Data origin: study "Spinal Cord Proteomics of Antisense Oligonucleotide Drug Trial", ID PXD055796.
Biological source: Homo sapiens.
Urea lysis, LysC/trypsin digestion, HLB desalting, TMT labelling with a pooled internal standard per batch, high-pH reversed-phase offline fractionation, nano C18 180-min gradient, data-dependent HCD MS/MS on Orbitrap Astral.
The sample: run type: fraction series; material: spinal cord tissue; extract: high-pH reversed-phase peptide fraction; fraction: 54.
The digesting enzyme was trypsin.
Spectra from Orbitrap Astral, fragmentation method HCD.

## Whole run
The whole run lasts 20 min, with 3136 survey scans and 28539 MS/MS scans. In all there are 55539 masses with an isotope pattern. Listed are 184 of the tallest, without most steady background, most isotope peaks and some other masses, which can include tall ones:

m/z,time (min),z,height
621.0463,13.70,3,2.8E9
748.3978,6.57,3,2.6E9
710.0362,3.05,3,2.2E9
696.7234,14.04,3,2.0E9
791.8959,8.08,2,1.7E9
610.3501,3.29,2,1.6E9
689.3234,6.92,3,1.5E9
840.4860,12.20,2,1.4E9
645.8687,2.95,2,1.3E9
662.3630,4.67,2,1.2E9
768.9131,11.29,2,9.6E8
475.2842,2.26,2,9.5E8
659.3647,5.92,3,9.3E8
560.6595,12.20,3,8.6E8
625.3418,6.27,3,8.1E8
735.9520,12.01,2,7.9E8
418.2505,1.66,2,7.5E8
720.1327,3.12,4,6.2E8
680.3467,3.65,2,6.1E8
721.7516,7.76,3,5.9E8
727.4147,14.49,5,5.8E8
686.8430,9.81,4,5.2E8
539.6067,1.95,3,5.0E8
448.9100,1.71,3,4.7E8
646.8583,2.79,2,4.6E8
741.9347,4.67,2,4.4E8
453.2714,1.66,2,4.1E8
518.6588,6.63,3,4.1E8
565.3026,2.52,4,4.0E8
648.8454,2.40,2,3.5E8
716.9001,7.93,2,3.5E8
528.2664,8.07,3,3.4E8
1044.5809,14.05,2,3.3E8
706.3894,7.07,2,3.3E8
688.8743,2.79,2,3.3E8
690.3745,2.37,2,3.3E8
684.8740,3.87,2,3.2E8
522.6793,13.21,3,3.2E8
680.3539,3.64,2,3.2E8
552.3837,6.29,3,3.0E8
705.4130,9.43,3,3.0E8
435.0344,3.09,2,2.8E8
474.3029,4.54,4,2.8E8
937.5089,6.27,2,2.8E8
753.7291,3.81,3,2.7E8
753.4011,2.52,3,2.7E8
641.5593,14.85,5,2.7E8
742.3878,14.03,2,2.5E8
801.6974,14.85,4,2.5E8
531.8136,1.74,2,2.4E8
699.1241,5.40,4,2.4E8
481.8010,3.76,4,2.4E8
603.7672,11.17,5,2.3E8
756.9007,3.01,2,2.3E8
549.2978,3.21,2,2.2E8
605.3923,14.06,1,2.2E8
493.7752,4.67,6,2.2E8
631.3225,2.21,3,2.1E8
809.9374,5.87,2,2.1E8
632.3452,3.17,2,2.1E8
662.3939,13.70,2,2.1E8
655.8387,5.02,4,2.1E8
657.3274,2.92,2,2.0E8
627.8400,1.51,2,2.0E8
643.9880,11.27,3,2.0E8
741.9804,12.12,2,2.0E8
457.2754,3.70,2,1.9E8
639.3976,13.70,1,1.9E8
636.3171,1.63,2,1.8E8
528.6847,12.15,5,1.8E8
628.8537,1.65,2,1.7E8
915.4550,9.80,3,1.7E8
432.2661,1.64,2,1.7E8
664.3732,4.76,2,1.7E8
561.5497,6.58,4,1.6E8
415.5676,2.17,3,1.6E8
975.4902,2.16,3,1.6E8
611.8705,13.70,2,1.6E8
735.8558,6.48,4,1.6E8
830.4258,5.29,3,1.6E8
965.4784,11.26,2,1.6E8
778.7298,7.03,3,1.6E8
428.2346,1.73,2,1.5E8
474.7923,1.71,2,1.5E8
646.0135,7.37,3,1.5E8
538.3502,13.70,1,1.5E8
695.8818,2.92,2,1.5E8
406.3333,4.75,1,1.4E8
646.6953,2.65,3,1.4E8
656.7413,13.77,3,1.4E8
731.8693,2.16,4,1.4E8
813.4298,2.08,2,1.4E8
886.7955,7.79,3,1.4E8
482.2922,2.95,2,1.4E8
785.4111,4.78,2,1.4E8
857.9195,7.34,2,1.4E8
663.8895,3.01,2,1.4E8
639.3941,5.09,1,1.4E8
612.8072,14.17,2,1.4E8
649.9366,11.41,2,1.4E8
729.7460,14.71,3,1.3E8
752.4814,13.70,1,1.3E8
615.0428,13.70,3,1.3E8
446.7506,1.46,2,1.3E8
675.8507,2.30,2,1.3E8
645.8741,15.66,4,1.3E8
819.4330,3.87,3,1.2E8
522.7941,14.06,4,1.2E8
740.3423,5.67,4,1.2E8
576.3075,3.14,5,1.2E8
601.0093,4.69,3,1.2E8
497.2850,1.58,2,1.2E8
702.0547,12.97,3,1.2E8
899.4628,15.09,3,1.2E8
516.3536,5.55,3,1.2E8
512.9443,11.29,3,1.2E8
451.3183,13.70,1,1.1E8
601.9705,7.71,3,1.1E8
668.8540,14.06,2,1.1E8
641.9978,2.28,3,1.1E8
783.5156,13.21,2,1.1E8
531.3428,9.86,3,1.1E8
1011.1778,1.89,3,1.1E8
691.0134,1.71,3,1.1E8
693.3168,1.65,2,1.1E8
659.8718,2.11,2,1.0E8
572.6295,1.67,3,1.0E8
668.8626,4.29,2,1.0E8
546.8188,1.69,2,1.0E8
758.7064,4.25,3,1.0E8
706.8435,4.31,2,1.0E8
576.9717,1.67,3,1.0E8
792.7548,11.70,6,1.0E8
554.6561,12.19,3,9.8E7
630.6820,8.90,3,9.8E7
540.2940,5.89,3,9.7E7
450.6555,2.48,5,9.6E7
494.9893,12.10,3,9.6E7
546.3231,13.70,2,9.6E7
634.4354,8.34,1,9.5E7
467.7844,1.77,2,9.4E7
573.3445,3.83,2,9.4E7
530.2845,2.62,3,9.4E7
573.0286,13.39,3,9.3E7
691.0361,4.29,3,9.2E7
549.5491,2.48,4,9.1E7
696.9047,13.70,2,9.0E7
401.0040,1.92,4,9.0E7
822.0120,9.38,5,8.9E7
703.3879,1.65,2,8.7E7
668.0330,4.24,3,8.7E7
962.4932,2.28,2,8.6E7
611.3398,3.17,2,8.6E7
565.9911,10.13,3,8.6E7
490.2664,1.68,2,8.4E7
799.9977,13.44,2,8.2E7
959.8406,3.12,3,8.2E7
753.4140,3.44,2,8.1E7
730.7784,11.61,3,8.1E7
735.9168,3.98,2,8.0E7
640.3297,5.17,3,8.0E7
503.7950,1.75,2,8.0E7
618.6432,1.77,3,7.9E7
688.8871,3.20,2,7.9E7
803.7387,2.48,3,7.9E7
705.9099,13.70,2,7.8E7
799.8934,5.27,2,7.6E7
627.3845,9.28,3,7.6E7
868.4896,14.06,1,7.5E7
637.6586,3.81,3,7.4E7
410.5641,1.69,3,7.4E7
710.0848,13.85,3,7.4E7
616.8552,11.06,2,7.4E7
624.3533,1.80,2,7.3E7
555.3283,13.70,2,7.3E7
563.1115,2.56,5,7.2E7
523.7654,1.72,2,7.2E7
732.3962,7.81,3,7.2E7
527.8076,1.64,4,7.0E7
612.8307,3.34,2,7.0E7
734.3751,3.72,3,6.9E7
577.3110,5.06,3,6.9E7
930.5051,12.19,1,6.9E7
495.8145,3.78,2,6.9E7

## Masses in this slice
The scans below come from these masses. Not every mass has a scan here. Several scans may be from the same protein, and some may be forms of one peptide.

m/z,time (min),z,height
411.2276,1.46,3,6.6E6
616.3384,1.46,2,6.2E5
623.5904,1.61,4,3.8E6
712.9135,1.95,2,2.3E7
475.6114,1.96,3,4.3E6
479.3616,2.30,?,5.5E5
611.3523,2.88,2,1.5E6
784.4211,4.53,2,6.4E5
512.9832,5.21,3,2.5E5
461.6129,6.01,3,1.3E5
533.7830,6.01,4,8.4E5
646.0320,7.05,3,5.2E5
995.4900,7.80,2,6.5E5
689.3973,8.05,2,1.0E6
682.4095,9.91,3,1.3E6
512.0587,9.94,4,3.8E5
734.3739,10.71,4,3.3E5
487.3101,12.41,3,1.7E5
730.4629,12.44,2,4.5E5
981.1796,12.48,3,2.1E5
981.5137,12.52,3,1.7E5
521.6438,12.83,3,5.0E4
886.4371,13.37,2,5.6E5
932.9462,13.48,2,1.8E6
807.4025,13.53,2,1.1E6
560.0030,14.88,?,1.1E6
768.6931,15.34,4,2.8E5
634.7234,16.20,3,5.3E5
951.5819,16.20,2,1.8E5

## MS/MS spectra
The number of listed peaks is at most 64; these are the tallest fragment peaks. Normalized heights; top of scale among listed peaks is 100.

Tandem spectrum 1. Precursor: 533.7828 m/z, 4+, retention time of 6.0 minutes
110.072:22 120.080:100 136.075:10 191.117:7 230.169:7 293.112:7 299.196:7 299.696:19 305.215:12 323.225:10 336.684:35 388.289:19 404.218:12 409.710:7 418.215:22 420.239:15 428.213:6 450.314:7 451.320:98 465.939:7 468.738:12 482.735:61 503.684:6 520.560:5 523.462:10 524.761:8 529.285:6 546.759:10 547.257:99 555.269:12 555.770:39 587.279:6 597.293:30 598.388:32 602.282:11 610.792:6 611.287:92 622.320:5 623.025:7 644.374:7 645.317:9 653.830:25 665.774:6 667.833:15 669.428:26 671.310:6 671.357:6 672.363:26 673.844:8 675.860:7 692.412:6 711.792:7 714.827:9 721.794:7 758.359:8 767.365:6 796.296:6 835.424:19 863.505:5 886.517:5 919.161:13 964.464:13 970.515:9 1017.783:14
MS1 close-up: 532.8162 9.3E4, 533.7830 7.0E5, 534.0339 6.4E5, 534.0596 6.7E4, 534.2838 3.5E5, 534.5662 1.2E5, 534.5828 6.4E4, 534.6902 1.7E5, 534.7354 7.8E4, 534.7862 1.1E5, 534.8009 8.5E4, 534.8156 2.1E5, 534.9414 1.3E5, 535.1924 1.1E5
Marked peaks: 120.080 -> imm. F, 547.257 -> b6^2+, 451.320 -> y1, 611.287 -> b7^2+, 482.735 -> b5^2+, 336.684 -> b3^2+, 598.388 -> y2, 669.428 -> y3, 672.363 -> b3, 110.072 -> imm. H, 418.215 -> b4^2+, 835.424 -> b4, 299.696 -> y2^2+, 667.833 -> b8^2+, 964.464 -> b5, 305.215 -> tag ion, 602.282 -> b7-18^2+, 136.075 -> imm. Y, 644.374 -> a3, 293.112 -> internal YE, 529.285 -> precursor-18^4+
Putative IDs:
- (tmtpro)-TEHYEEQIEAFK(tmtpro) - 0.99
Protein: Complement component C9 (C9, P02748)

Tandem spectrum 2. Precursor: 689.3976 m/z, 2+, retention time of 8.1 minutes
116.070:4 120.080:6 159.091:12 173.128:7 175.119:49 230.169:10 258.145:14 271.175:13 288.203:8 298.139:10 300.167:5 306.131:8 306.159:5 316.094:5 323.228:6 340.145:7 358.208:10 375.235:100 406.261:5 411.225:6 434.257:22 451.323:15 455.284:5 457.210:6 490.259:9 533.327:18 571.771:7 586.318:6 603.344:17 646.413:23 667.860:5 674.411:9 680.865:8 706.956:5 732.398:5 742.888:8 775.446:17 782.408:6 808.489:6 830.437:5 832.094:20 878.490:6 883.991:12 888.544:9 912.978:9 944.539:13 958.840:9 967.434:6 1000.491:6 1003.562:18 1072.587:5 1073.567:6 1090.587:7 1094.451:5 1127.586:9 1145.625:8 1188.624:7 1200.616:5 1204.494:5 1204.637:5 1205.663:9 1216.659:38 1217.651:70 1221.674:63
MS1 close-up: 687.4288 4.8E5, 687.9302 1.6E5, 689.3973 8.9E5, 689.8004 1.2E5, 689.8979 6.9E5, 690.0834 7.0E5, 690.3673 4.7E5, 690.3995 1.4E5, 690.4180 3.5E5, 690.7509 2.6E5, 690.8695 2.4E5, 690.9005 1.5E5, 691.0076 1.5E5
Marked peaks: 375.235 -> y3, 175.119 -> y1, 646.413 -> b3, 434.257 -> b1, 1003.562 -> b6, 533.327 -> b2, 775.446 -> b4, 603.344 -> y5, 944.539 -> y8, 271.175 -> y2-17, 358.208 -> y3-17, 888.544 -> b5, 490.259 -> y4, 288.203 -> y2, 1090.587 -> b7, 586.318 -> y5-17, 406.261 -> a1, 1072.587 -> b7-18, 732.398 -> y6, 455.284 -> internal VLEL
Putative IDs:
- (tmtpro)-EVLELDSIR - 0.99
Protein: ADP-ribosylation factor-like protein 2 (ARL2, P36404)

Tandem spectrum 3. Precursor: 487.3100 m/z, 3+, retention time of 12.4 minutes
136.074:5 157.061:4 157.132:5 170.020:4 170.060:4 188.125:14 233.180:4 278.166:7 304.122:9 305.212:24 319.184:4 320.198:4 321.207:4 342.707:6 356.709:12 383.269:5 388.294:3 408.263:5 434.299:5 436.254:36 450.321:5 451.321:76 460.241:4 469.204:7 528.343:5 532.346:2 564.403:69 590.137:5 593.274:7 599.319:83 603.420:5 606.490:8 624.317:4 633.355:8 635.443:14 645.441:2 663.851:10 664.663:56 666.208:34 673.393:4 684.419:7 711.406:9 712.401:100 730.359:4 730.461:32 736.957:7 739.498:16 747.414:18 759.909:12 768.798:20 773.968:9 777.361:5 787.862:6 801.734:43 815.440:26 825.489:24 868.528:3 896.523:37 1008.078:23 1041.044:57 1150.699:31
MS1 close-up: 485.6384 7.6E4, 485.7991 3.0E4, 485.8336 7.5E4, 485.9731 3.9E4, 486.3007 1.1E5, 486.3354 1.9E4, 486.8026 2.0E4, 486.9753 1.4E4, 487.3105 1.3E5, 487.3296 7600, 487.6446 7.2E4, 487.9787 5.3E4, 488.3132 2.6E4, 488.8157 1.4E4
Marked peaks: 712.401 -> b3, 599.319 -> b2, 451.321 -> y1, 564.403 -> y2, 896.523 -> b5, 436.254 -> b1, 730.461 -> precursor^2+, 825.489 -> b4, 305.212 -> tag ion, 635.443 -> y3, 684.419 -> a3, 136.074 -> imm. Y, 434.299 -> y1-17, 408.263 -> a1, 868.528 -> a5
Putative IDs:
- (tmtpro)-MYLLALK(tmtpro) - 0.99
Protein: Microsomal triglyceride transfer protein large subunit (MTTP, P55157)

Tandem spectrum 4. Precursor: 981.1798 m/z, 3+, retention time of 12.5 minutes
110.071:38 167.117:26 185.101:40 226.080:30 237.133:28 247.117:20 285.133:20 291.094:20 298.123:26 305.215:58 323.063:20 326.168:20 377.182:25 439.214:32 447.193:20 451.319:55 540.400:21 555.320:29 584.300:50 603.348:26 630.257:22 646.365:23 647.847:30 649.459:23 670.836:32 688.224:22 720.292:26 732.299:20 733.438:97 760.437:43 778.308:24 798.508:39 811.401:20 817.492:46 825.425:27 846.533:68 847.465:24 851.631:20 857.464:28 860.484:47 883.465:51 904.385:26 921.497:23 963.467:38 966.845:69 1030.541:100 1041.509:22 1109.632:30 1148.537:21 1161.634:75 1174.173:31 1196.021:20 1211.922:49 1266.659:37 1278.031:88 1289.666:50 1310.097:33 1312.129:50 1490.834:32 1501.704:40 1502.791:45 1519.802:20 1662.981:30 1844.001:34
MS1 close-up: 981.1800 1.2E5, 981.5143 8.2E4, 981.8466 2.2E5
Marked peaks: 1030.541 -> y6, 733.438 -> b4, 1161.634 -> b8, 846.533 -> b5, 305.215 -> tag ion, 451.319 -> y1, 883.465 -> y5, 584.300 -> y7^2+, 110.071 -> imm. H, 1266.659 -> y8
Putative IDs:
- (tmtpro)-DIISIAEDEDLRVHFEESSK(tmtpro) at M+1 - 0.60
- something unlisted - 0.40
Protein: X-ray repair cross-complementing protein 6 (XRCC6, P12956), if the peptide is right

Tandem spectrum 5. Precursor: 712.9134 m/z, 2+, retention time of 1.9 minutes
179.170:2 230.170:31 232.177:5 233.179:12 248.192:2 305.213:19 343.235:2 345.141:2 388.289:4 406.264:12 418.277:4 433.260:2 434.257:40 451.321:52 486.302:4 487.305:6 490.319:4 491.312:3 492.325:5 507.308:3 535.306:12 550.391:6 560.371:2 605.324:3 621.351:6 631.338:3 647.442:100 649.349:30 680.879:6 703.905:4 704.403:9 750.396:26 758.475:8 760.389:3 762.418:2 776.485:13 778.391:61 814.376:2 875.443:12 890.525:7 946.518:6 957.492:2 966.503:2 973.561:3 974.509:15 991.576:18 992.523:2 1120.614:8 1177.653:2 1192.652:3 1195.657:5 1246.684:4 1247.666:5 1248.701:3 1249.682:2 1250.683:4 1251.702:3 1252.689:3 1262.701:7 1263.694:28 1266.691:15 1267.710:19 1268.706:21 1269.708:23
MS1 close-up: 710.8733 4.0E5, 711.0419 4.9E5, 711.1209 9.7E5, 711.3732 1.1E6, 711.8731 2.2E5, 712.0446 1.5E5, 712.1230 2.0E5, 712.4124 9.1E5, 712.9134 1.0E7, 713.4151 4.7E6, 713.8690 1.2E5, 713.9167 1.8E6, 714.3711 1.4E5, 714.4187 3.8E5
Marked peaks: 647.442 -> y3, 778.391 -> b4, 451.321 -> y1, 434.257 -> b1, 649.349 -> b3, 750.396 -> a4, 305.213 -> tag ion, 991.576 -> y6, 974.509 -> b6, 776.485 -> y4, 535.306 -> b2, 406.264 -> a1, 875.443 -> b5, 704.403 -> precursor-17^2+, 758.475 -> y4-18, 890.525 -> y5, 621.351 -> a3, 946.518 -> a6, 550.391 -> y2, 703.905 -> precursor-18^2+, 973.561 -> y6-18, 507.308 -> a2, 631.338 -> b3-18, 957.492 -> b6-17, 345.141 -> internal TNE
Putative IDs:
- (tmtpro)-ETNEPVK(tmtpro) - 0.99
Protein: X-ray repair cross-complementing protein 6 (XRCC6, P12956)

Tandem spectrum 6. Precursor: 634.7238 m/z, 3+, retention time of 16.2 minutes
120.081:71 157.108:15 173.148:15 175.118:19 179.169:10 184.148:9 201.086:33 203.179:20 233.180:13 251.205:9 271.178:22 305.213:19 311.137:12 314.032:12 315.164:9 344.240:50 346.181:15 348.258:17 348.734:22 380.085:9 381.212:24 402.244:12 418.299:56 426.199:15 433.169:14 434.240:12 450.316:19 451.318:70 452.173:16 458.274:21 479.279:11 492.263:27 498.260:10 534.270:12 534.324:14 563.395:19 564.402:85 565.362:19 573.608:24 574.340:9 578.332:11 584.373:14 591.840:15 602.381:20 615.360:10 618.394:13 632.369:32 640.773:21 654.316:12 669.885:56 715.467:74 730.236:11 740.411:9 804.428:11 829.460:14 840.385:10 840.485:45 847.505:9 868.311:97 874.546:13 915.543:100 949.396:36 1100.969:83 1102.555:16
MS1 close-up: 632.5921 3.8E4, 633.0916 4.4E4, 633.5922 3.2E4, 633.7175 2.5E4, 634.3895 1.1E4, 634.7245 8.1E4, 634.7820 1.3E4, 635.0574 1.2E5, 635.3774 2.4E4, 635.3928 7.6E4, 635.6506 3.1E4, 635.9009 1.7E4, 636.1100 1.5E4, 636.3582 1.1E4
Marked peaks: 915.543 -> b6, 564.402 -> y2, 715.467 -> b4, 120.081 -> imm. F, 451.318 -> y1, 418.299 -> b1, 602.381 -> b3, 305.213 -> tag ion, 584.373 -> b3-18
Putative IDs:
- (tmtpro)-IPSLAELFYLK(tmtpro) - 0.99
Protein: Cilia- and flagella-associated protein 410 (CFAP410, O43822)

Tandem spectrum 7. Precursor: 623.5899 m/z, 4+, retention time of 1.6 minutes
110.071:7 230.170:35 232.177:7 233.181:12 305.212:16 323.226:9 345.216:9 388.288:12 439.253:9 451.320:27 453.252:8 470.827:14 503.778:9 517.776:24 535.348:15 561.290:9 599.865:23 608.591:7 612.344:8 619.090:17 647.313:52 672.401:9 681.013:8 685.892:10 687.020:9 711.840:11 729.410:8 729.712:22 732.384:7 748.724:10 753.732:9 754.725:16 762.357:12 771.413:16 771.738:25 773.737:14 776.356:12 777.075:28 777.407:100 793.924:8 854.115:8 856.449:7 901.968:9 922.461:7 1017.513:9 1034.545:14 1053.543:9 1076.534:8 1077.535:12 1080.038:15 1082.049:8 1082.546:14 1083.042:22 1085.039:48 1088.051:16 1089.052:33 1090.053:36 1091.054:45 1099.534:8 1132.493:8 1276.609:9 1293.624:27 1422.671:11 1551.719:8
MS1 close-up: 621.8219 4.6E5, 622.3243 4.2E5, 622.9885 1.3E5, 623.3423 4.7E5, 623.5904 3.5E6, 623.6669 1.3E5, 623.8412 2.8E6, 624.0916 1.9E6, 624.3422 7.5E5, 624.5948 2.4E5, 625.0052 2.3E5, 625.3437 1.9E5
Marked peaks: 647.313 -> b9^2+, 451.320 -> y1, 1293.624 -> b9, 517.776 -> b6^2+, 599.865 -> y5^2+, 619.090 -> precursor-18^4+, 305.212 -> tag ion, 535.348 -> y4^2+, 1034.545 -> b6, 470.827 -> y3^2+, 776.356 -> b11^2+, 1422.671 -> b10, 711.840 -> b10^2+, 685.892 -> y7^2+, 561.290 -> b7^2+, 1276.609 -> b9-17, 901.968 -> y11^2+, 672.401 -> b3-17, 1017.513 -> b6-17, 345.216 -> b3^2+, 453.252 -> b5^2+, 793.924 -> y9^2+, 681.013 -> b13^3+, 729.410 -> y8^2+, 1551.719 -> b11
Putative IDs:
- (tmtpro)-RVESEESGDEEGK(tmtpro)K(tmtpro) - 0.99
Protein: Protein phosphatase 1 regulatory subunit 7 (PPP1R7, Q15435)

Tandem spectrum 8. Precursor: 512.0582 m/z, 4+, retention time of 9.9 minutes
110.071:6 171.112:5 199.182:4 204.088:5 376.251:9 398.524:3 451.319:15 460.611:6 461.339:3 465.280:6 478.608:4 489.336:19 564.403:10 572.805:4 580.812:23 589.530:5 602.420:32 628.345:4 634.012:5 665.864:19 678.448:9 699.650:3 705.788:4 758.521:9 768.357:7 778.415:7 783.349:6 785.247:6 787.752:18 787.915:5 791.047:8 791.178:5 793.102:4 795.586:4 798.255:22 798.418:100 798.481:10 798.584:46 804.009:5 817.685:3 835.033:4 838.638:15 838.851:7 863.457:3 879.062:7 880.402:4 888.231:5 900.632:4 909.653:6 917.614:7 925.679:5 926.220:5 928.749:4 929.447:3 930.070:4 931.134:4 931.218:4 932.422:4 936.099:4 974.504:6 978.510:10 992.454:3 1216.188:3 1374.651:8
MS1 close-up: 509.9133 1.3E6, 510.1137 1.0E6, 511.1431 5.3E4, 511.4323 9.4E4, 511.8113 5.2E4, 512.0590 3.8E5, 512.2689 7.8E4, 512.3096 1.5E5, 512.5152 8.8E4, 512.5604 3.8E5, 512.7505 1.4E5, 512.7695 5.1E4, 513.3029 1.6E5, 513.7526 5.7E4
Marked peaks: 602.420 -> b3, 580.812 -> y7^2+, 665.864 -> y9^2+, 489.336 -> b2, 451.319 -> y1, 564.403 -> y2, 798.481 -> y4-17, 376.251 -> b1, 678.448 -> y3, 465.280 -> y5^2+, 110.071 -> imm. H, 461.339 -> a2
Putative IDs:
- (tmtpro)-ALLLGLAC(cam)NHNLK(tmtpro) - 0.99
Protein: F-actin-uncapping protein LRRC16A (CARMIL1, Q5VZK9)

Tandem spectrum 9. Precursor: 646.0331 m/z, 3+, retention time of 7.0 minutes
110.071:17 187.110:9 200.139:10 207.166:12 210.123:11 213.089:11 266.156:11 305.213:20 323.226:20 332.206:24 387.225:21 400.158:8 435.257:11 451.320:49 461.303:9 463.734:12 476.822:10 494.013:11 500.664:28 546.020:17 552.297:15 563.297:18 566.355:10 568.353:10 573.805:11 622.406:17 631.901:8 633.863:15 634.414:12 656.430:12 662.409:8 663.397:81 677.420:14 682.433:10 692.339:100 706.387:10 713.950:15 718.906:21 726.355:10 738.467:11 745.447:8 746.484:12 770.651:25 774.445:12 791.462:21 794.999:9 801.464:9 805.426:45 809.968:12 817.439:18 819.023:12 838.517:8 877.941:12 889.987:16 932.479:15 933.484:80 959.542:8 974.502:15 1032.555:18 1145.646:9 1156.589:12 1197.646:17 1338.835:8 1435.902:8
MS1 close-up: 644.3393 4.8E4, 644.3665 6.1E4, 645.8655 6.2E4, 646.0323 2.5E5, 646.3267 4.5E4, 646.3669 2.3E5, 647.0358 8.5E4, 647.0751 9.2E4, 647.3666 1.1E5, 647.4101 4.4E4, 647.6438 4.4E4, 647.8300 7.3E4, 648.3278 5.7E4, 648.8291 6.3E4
Marked peaks: 692.339 -> b3, 663.397 -> y3, 933.484 -> b5, 451.320 -> y1, 805.426 -> b4, 332.206 -> y3^2+, 387.225 -> y4-18^2+, 791.462 -> y4, 305.213 -> tag ion, 563.297 -> b2, 1032.555 -> b6, 774.445 -> y4-17, 566.355 -> y2, 1145.646 -> b7
Putative IDs:
- (tmtpro)-EEELQVIQPDK(tmtpro) - 0.99
Protein: Tyrosine-protein phosphatase non-receptor type substrate 1 (SIRPA, P78324) (or a close relative)

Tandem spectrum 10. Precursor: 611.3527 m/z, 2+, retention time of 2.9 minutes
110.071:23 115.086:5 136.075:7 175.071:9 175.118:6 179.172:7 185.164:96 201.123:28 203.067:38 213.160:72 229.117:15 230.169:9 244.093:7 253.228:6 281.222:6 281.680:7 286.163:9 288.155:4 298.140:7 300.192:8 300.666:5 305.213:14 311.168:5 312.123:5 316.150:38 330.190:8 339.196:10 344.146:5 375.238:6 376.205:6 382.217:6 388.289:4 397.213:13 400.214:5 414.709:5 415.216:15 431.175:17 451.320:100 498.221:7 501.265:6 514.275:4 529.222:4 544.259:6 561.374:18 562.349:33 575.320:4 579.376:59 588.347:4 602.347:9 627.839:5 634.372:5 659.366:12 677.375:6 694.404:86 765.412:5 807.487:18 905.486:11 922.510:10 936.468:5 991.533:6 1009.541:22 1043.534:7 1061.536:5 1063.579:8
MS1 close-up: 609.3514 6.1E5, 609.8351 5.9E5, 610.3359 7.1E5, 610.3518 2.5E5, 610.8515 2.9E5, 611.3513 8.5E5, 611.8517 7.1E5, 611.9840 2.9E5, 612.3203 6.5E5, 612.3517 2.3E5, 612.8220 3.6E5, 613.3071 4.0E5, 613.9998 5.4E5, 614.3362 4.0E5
Marked peaks: 451.320 -> y1, 185.164 -> a2, 694.404 -> y3, 213.160 -> b2, 579.376 -> y2, 203.067 -> internal SD, 316.150 -> internal LSD, 562.349 -> y2-17, 201.123 -> internal LS, 1009.541 -> y6, 807.487 -> y4, 431.175 -> internal SDLD, 229.117 -> internal DL, 415.216 -> b4, 305.213 -> tag ion, 397.213 -> b4-18, 905.486 -> y5-17, 922.510 -> y5, 602.347 -> precursor-18^2+, 175.071 -> internal SD-28, 300.192 -> b3, 298.140 -> internal LSD-18, 244.093 -> internal DQ, 991.533 -> y6-18, 677.375 -> y3-17, 344.146 -> internal DLD
Putative IDs:
- VLSDLDQK(tmtpro) - 0.99
Protein: Tyrosine-protein phosphatase non-receptor type 23 (PTPN23, Q9H3S7)

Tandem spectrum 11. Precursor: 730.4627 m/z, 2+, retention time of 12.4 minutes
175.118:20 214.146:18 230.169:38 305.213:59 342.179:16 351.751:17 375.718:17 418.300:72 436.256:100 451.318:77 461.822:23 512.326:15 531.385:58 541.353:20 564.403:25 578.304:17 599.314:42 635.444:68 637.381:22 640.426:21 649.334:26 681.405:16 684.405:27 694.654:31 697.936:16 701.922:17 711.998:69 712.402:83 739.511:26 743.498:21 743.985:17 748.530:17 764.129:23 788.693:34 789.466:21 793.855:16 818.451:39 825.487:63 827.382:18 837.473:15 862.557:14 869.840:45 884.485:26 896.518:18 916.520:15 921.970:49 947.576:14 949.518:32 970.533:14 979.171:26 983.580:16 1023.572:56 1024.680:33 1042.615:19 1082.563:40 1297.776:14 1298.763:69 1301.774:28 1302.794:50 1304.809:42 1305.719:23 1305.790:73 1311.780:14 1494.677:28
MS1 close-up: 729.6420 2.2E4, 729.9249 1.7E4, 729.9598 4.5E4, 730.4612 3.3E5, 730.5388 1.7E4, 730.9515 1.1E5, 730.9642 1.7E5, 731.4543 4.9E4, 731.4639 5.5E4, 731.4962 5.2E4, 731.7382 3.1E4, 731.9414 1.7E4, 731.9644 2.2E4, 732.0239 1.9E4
The same neutral mass as scan 3, at another charge and at about the same time. The peaks in common include scan 3's b1, b2, b3, b4, b5, y1, y2 and y3.
Marked peaks: 436.256 -> b1, 712.402 -> b3, 451.318 -> y1, 635.444 -> y3, 825.487 -> b4, 305.213 -> tag ion, 599.314 -> b2, 1024.680 -> y6, 684.405 -> a3, 564.403 -> y2, 896.518 -> b5, 748.530 -> y4
Putative IDs:
- (tmtpro)-MYLLALK(tmtpro) - 0.99
Protein: Microsomal triglyceride transfer protein large subunit (MTTP, P55157)

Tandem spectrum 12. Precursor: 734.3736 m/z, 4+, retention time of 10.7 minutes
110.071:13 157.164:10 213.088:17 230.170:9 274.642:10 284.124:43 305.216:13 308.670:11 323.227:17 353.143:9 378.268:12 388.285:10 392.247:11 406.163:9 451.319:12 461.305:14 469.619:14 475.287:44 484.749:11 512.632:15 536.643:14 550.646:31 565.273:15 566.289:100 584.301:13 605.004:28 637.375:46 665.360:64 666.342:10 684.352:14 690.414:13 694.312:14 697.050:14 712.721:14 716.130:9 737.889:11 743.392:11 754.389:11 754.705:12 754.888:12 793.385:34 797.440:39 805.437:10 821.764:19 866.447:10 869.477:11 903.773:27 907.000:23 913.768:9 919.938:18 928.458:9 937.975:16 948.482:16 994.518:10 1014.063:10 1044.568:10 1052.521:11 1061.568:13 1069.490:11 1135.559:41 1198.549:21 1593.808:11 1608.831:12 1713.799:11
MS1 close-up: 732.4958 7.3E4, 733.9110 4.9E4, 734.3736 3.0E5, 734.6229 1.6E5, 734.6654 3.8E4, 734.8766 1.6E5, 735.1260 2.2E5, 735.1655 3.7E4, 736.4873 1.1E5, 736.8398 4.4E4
Marked peaks: 566.289 -> b2, 665.360 -> b3, 637.375 -> a3, 284.124 -> internal PAD, 1135.559 -> y16^2+, 793.385 -> y6, 1198.549 -> y9, 948.482 -> b6, 565.273 -> y4, 694.312 -> y5, 305.216 -> tag ion, 1061.568 -> b7, 378.268 -> a1, 1069.490 -> y8, 805.437 -> internal NK(tmtpro)EE, 928.458 -> y12-18^2+, 406.163 -> internal EEF
Putative IDs:
- (tmtpro)-TC(cam)VPADINK(tmtpro)EEEFVEEFNR - 0.99
Protein: E3 ubiquitin-protein ligase XIAP (XIAP, P98170)

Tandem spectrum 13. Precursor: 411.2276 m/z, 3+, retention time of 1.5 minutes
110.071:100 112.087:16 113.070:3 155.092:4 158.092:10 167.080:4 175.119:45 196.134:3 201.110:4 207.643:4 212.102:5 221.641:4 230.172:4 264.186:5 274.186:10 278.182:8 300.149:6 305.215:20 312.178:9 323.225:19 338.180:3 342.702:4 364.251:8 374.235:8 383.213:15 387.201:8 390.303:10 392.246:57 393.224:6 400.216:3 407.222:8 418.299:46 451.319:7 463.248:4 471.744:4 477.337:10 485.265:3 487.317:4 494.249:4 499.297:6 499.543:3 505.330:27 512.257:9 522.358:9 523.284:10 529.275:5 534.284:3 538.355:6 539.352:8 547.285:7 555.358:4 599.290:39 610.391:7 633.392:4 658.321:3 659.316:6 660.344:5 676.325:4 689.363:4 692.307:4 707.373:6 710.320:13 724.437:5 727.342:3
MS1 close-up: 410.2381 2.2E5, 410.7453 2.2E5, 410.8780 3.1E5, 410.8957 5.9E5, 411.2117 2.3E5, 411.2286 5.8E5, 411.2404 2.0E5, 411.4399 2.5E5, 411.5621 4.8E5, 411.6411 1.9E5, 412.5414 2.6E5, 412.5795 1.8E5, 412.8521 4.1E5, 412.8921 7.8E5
Marked peaks: 110.071 -> imm. H, 392.246 -> b1, 175.119 -> y1, 599.290 -> y5, 505.330 -> b2, 305.215 -> tag ion, 112.087 -> imm. R-17, 383.213 -> y3, 710.320 -> y6-17, 477.337 -> a2, 158.092 -> y1-17, 512.257 -> y4, 312.178 -> y2, 364.251 -> a1, 300.149 -> y5^2+, 487.317 -> b2-18, 633.392 -> b3, 494.249 -> y4-18, 727.342 -> y6
Putative IDs:
- (tmtpro)-SLQSEAHR - 0.99
Protein: Fascin (FSCN1, Q16658)

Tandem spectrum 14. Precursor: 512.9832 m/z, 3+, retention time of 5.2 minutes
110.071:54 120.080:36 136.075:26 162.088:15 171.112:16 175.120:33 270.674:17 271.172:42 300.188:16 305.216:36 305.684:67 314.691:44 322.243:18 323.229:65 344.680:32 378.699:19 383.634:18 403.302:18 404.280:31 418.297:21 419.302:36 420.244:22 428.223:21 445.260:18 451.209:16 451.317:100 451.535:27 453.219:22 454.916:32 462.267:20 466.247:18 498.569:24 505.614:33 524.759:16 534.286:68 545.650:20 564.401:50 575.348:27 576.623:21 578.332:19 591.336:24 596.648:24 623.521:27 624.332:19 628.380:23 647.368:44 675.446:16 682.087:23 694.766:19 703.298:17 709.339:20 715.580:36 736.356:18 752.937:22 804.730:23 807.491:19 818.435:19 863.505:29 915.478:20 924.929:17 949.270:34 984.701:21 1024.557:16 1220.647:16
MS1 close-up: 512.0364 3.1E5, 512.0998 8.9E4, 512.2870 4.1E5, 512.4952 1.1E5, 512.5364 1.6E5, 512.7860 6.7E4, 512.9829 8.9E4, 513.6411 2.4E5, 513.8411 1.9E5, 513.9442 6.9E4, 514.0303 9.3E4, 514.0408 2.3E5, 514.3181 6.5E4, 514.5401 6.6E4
Marked peaks: no ion series assigned
Putative IDs: unassigned

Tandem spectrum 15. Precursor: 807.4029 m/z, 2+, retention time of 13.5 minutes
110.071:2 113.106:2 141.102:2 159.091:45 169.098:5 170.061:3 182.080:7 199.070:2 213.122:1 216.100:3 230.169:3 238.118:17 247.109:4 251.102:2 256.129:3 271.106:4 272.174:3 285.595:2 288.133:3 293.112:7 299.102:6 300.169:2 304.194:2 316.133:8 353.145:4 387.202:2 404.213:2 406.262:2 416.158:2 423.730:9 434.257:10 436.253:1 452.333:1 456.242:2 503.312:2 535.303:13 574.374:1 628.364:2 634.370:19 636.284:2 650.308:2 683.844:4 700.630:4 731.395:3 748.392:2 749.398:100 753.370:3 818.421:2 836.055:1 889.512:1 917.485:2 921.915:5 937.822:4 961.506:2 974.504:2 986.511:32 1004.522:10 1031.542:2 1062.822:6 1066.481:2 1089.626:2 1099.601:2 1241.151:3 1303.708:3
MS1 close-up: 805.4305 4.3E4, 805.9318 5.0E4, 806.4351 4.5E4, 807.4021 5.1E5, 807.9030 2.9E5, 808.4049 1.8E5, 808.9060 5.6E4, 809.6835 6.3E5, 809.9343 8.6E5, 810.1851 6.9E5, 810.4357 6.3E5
Marked peaks: 749.398 -> b4, 159.091 -> imm. W, 986.511 -> b7-18, 634.370 -> b3, 238.118 -> internal PAS-18, 535.303 -> b2, 1004.522 -> b7, 434.257 -> b1, 293.112 -> y2-18, 182.080 -> y1, 169.098 -> internal PA, 272.174 -> internal LW-28, 256.129 -> internal PAS, 731.395 -> b4-18, 917.485 -> b6, 387.202 -> internal SLW, 300.169 -> internal LW, 141.102 -> internal PA-28, 1099.601 -> b8-18, 406.262 -> a1
Putative IDs:
- (tmtpro)-ETVDPASLWEY - 0.99
Protein: Fascin (FSCN1, Q16658)

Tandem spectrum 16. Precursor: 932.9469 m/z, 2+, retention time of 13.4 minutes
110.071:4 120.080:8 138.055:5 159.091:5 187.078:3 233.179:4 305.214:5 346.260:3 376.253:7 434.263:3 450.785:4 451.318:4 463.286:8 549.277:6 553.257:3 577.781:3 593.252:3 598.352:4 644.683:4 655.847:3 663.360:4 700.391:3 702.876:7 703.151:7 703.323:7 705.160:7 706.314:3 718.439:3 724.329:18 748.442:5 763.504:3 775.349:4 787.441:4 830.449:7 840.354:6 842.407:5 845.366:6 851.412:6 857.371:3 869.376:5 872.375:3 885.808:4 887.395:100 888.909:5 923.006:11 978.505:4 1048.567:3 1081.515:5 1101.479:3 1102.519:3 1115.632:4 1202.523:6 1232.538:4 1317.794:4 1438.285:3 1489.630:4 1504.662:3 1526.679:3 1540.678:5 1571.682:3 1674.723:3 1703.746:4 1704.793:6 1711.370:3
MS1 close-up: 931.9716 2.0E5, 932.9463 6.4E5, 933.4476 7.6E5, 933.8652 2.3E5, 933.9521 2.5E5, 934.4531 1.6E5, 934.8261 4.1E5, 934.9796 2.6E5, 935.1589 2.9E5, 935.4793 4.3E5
Marked peaks: no ion series assigned
Putative IDs: not identified

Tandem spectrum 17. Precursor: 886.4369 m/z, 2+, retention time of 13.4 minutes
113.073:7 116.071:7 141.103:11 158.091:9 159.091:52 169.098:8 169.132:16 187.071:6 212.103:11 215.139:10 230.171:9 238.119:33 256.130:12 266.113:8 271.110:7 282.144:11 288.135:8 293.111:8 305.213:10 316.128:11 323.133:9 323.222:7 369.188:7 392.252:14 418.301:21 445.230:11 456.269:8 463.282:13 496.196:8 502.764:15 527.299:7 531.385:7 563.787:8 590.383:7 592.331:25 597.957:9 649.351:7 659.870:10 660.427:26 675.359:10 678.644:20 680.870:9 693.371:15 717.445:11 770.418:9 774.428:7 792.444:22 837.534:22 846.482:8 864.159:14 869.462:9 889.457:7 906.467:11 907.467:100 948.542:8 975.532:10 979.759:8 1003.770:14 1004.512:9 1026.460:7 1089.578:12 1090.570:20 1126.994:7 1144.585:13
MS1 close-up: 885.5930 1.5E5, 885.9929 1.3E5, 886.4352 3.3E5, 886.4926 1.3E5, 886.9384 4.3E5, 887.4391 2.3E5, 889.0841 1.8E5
Relative to scan 15, this peptide measures about 158.07 Da heavier. Shifted by that mass: scan 15's b1 to 592.331 (b3 here), b2 to 693.371 (b4 here), b3 to 792.444 (b5 here), b4 to 907.467 (b6 here).
Marked peaks: 907.467 -> b6, 159.091 -> imm. W, 238.119 -> internal PAS-18, 592.331 -> b3, 792.444 -> b5, 693.371 -> b4, 392.252 -> b1, 1144.585 -> b9-18, 463.282 -> b2, 256.130 -> internal PAS, 675.359 -> b4-18, 305.213 -> tag ion, 1004.512 -> b7, 293.111 -> y2-18, 889.457 -> b6-18, 774.428 -> b5-18
Putative IDs:
- (tmtpro)-SAETVDPASLWEY - 0.99
Protein: Fascin (FSCN1, Q16658)

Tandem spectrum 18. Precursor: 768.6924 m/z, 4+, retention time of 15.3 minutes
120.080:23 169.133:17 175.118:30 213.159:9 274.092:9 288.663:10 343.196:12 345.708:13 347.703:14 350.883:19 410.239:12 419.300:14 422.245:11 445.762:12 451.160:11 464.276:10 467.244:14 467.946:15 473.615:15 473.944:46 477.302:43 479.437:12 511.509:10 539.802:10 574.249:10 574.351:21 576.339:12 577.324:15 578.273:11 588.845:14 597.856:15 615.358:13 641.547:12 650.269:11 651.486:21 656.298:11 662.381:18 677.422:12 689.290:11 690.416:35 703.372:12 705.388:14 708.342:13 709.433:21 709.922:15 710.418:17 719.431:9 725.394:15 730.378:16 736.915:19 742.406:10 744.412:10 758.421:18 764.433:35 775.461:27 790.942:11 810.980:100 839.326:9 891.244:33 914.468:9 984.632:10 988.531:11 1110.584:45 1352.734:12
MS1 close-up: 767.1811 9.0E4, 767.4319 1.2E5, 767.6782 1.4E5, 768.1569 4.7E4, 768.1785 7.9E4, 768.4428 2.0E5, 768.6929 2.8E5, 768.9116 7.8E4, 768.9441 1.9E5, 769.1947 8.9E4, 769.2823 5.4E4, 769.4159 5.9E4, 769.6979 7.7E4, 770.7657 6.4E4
Marked peaks: 810.980 -> b9^2+, 1110.584 -> y10, 477.302 -> b3^2+, 175.118 -> y1, 775.461 -> b8^2+, 662.381 -> b6^2+, 710.418 -> b7-17^2+, 730.378 -> y6, 709.922 -> b7-18^2+, 615.358 -> y5, 914.468 -> y8
Putative IDs:
- (tmtpro)-K(tmtpro)TDPWSLLAVLGAPVPSDLQAQR at M+1 - 0.90
Protein: Superkiller complex protein 2 (SKIC2, Q15477)

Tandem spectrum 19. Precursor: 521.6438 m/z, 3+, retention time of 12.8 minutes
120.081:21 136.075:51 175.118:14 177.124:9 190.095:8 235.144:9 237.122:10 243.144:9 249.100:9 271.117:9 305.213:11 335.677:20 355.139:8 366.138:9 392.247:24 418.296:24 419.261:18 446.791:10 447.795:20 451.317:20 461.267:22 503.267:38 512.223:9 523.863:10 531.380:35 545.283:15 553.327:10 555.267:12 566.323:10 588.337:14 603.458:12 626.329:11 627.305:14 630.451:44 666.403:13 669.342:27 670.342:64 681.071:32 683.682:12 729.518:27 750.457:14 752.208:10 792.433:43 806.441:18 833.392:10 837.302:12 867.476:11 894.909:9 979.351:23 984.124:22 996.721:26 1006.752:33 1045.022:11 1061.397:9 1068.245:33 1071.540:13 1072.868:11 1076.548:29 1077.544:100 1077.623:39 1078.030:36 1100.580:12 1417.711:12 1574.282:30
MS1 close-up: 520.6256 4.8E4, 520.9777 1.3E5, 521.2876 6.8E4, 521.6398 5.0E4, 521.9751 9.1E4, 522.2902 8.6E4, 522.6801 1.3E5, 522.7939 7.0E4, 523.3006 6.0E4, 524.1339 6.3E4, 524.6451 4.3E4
Marked peaks: 120.081 -> imm. F, 419.261 -> b1, 750.457 -> b4, 175.118 -> y1, 666.403 -> y5, 867.476 -> y7-17, 305.213 -> tag ion, 566.323 -> b2, 553.327 -> y4
Putative IDs:
- (tmtpro)-NFLAFIQHLR - 0.90
Protein: Microsomal triglyceride transfer protein large subunit (MTTP, P55157)

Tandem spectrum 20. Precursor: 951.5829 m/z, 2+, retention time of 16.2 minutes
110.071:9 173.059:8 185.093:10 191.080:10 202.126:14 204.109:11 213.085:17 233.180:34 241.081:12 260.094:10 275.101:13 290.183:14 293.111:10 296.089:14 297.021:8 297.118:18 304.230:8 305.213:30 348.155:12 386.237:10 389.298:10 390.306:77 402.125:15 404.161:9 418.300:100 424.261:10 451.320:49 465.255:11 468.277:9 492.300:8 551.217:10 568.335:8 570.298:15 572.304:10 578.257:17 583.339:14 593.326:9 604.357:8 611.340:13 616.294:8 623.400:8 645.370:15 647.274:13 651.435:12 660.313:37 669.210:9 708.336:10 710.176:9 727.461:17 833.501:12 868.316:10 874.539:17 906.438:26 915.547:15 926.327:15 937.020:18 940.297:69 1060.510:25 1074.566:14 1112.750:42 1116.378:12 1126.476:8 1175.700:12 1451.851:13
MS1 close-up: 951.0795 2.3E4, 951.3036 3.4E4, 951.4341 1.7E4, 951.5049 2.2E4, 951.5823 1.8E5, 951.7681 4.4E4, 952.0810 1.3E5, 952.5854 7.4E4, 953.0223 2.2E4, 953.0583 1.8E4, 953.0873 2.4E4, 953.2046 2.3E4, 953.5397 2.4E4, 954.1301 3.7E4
The same neutral mass as scan 6, in a different charge state and at about the same time. Shared peaks include that scan's b1, b6 and y1.
Marked peaks: 418.300 -> b1, 390.306 -> a1, 451.320 -> y1, 305.213 -> tag ion, 727.461 -> y3, 874.539 -> y4, 915.547 -> b6, 611.340 -> internal PSLAEL, 1451.851 -> b10, 1175.700 -> b8
Putative IDs:
- (tmtpro)-IPSLAELFYLK(tmtpro) - 0.98
Protein: Cilia- and flagella-associated protein 410 (CFAP410, O43822)

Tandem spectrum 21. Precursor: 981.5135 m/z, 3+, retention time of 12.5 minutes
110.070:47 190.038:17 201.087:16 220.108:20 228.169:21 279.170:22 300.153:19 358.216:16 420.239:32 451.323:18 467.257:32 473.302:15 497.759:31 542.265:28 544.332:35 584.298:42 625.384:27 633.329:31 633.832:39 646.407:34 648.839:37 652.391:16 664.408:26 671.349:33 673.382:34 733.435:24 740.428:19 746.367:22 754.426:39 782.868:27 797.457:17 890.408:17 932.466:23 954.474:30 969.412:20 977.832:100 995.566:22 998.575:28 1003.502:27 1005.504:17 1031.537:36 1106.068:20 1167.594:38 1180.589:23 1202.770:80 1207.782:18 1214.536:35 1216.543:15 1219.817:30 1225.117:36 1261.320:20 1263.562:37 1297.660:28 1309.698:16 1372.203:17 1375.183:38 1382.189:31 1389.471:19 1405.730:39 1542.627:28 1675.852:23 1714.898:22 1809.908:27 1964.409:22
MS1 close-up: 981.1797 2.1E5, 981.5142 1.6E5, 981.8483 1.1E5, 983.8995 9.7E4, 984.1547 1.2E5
Marked peaks: 110.070 -> imm. H, 584.298 -> y7^2+, 754.426 -> y4, 633.832 -> y8^2+, 1405.730 -> y9-17, 1167.594 -> y7, 646.407 -> b3, 420.239 -> b1, 1003.502 -> y14-18^2+, 625.384 -> y3, 733.435 -> b4, 451.323 -> y1
Putative IDs:
- (tmtpro)-DIISIAEDEDLRVHFEESSK(tmtpro) at M+2 - 0.40
- something unlisted - 0.60
Protein: X-ray repair cross-complementing protein 6 (XRCC6, P12956), if the peptide is right

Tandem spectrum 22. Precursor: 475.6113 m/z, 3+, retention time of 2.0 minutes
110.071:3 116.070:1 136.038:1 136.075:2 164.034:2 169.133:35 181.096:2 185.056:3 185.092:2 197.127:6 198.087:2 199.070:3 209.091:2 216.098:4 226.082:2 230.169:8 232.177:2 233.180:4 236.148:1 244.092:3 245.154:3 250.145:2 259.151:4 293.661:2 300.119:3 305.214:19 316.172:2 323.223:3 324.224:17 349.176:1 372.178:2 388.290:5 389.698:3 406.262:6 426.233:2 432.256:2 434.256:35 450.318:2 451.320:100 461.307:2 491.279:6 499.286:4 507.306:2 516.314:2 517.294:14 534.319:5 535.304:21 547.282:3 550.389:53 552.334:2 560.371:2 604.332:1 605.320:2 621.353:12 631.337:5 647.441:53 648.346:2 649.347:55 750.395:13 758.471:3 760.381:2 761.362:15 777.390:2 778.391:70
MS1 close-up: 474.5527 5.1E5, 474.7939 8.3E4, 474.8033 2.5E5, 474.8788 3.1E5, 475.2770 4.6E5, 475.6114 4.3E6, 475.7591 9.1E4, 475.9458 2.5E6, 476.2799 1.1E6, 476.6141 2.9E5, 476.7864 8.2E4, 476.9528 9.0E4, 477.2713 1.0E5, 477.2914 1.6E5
Same neutral mass as scan 5, in a different charge state and at about the same time. Shared peaks include scan 5's b1, b2, b3, b4, y1, y2 and y3.
Marked peaks: 451.320 -> y1, 778.391 -> b4, 649.347 -> b3, 647.441 -> y3, 550.389 -> y2, 434.256 -> b1, 169.133 -> internal PV-28, 535.304 -> b2, 305.214 -> tag ion, 324.224 -> y3^2+, 761.362 -> b4-17, 517.294 -> b2-18, 750.395 -> a4, 621.353 -> a3, 197.127 -> internal PV, 406.262 -> a1, 631.337 -> b3-18, 216.098 -> internal TN, 758.471 -> y4-18, 244.092 -> internal NE, 226.082 -> internal NE-18, 198.087 -> internal TN-18, 507.306 -> a2, 760.381 -> b4-18
Putative IDs:
- (tmtpro)-ETNEPVK(tmtpro) - 0.99
Protein: X-ray repair cross-complementing protein 6 (XRCC6, P12956)

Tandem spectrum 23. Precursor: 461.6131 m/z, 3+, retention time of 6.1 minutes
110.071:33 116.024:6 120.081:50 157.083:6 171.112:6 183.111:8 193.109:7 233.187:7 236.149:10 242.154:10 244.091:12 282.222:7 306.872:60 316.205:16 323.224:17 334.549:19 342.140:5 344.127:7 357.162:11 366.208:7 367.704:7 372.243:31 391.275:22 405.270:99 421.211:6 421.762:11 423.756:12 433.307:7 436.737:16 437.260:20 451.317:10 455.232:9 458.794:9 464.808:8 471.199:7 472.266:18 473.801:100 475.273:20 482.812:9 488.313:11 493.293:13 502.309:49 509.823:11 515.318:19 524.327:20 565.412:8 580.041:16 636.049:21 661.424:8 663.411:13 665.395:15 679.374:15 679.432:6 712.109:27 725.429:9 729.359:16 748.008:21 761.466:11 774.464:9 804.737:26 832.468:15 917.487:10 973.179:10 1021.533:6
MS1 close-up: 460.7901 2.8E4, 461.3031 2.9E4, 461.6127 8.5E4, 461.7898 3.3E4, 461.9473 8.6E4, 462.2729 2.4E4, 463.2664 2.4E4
Marked peaks: no ion series assigned
Putative IDs: no peptide assigned

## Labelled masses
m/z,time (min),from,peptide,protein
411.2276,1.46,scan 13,(tmtpro)-SLQSEAHR,FSCN1
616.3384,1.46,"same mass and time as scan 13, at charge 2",(tmtpro)-SLQSEAHR,FSCN1
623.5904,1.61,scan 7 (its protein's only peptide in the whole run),(tmtpro)-RVESEESGDEEGK(tmtpro)K(tmtpro),PPP1R7 (rests on one peptide)
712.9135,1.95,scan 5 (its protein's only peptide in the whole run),(tmtpro)-ETNEPVK(tmtpro),XRCC6 (rests on one peptide)
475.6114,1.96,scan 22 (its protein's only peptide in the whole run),(tmtpro)-ETNEPVK(tmtpro),XRCC6 (rests on one peptide)
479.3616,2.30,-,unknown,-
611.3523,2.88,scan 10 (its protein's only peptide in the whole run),VLSDLDQK(tmtpro),PTPN23 (rests on one peptide)
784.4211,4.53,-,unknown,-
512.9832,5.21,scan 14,unknown,-
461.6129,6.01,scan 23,unknown,-
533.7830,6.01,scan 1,(tmtpro)-TEHYEEQIEAFK(tmtpro),C9
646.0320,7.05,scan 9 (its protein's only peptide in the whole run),(tmtpro)-EEELQVIQPDK(tmtpro),SIRPA (or a close relative) (rests on one peptide)
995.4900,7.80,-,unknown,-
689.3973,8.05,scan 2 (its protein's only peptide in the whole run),(tmtpro)-EVLELDSIR,ARL2 (rests on one peptide)
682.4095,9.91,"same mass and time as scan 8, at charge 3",(tmtpro)-ALLLGLAC(cam)NHNLK(tmtpro),CARMIL1
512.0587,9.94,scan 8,(tmtpro)-ALLLGLAC(cam)NHNLK(tmtpro),CARMIL1
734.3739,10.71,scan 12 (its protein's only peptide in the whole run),(tmtpro)-TC(cam)VPADINK(tmtpro)EEEFVEEFNR,XIAP (rests on one peptide)
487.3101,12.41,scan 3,(tmtpro)-MYLLALK(tmtpro),MTTP
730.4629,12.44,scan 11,(tmtpro)-MYLLALK(tmtpro),MTTP
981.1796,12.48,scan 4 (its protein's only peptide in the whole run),(tmtpro)-DIISIAEDEDLRVHFEESSK(tmtpro) at M+1 (uncertain),"XRCC6, if the peptide is right (rests on one peptide)"
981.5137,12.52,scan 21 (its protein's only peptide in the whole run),(tmtpro)-DIISIAEDEDLRVHFEESSK(tmtpro) at M+2 (only a guess),"XRCC6, if the peptide is right (rests on one peptide)"
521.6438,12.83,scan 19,(tmtpro)-NFLAFIQHLR,MTTP
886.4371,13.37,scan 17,(tmtpro)-SAETVDPASLWEY,FSCN1
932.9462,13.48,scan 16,unknown,-
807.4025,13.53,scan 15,(tmtpro)-ETVDPASLWEY,FSCN1
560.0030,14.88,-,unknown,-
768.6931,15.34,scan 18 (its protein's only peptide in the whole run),(tmtpro)-K(tmtpro)TDPWSLLAVLGAPVPSDLQAQR at M+1,SKIC2 (rests on one peptide)
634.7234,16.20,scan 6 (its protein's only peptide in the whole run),(tmtpro)-IPSLAELFYLK(tmtpro),CFAP410 (rests on one peptide)
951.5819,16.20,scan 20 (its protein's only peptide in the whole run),(tmtpro)-IPSLAELFYLK(tmtpro),CFAP410 (rests on one peptide)

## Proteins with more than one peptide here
- Scans 3, 11 and 19: 2 peptides of Microsomal triglyceride transfer protein large subunit (MTTP, P55157). These scans cover residues 328-337 and 472-478 of its 894 residues.
- Scans 13, 15 and 17: 3 peptides of Fascin (FSCN1, Q16658). These scans cover residues 102-109 and 481-493 of its 493 residues.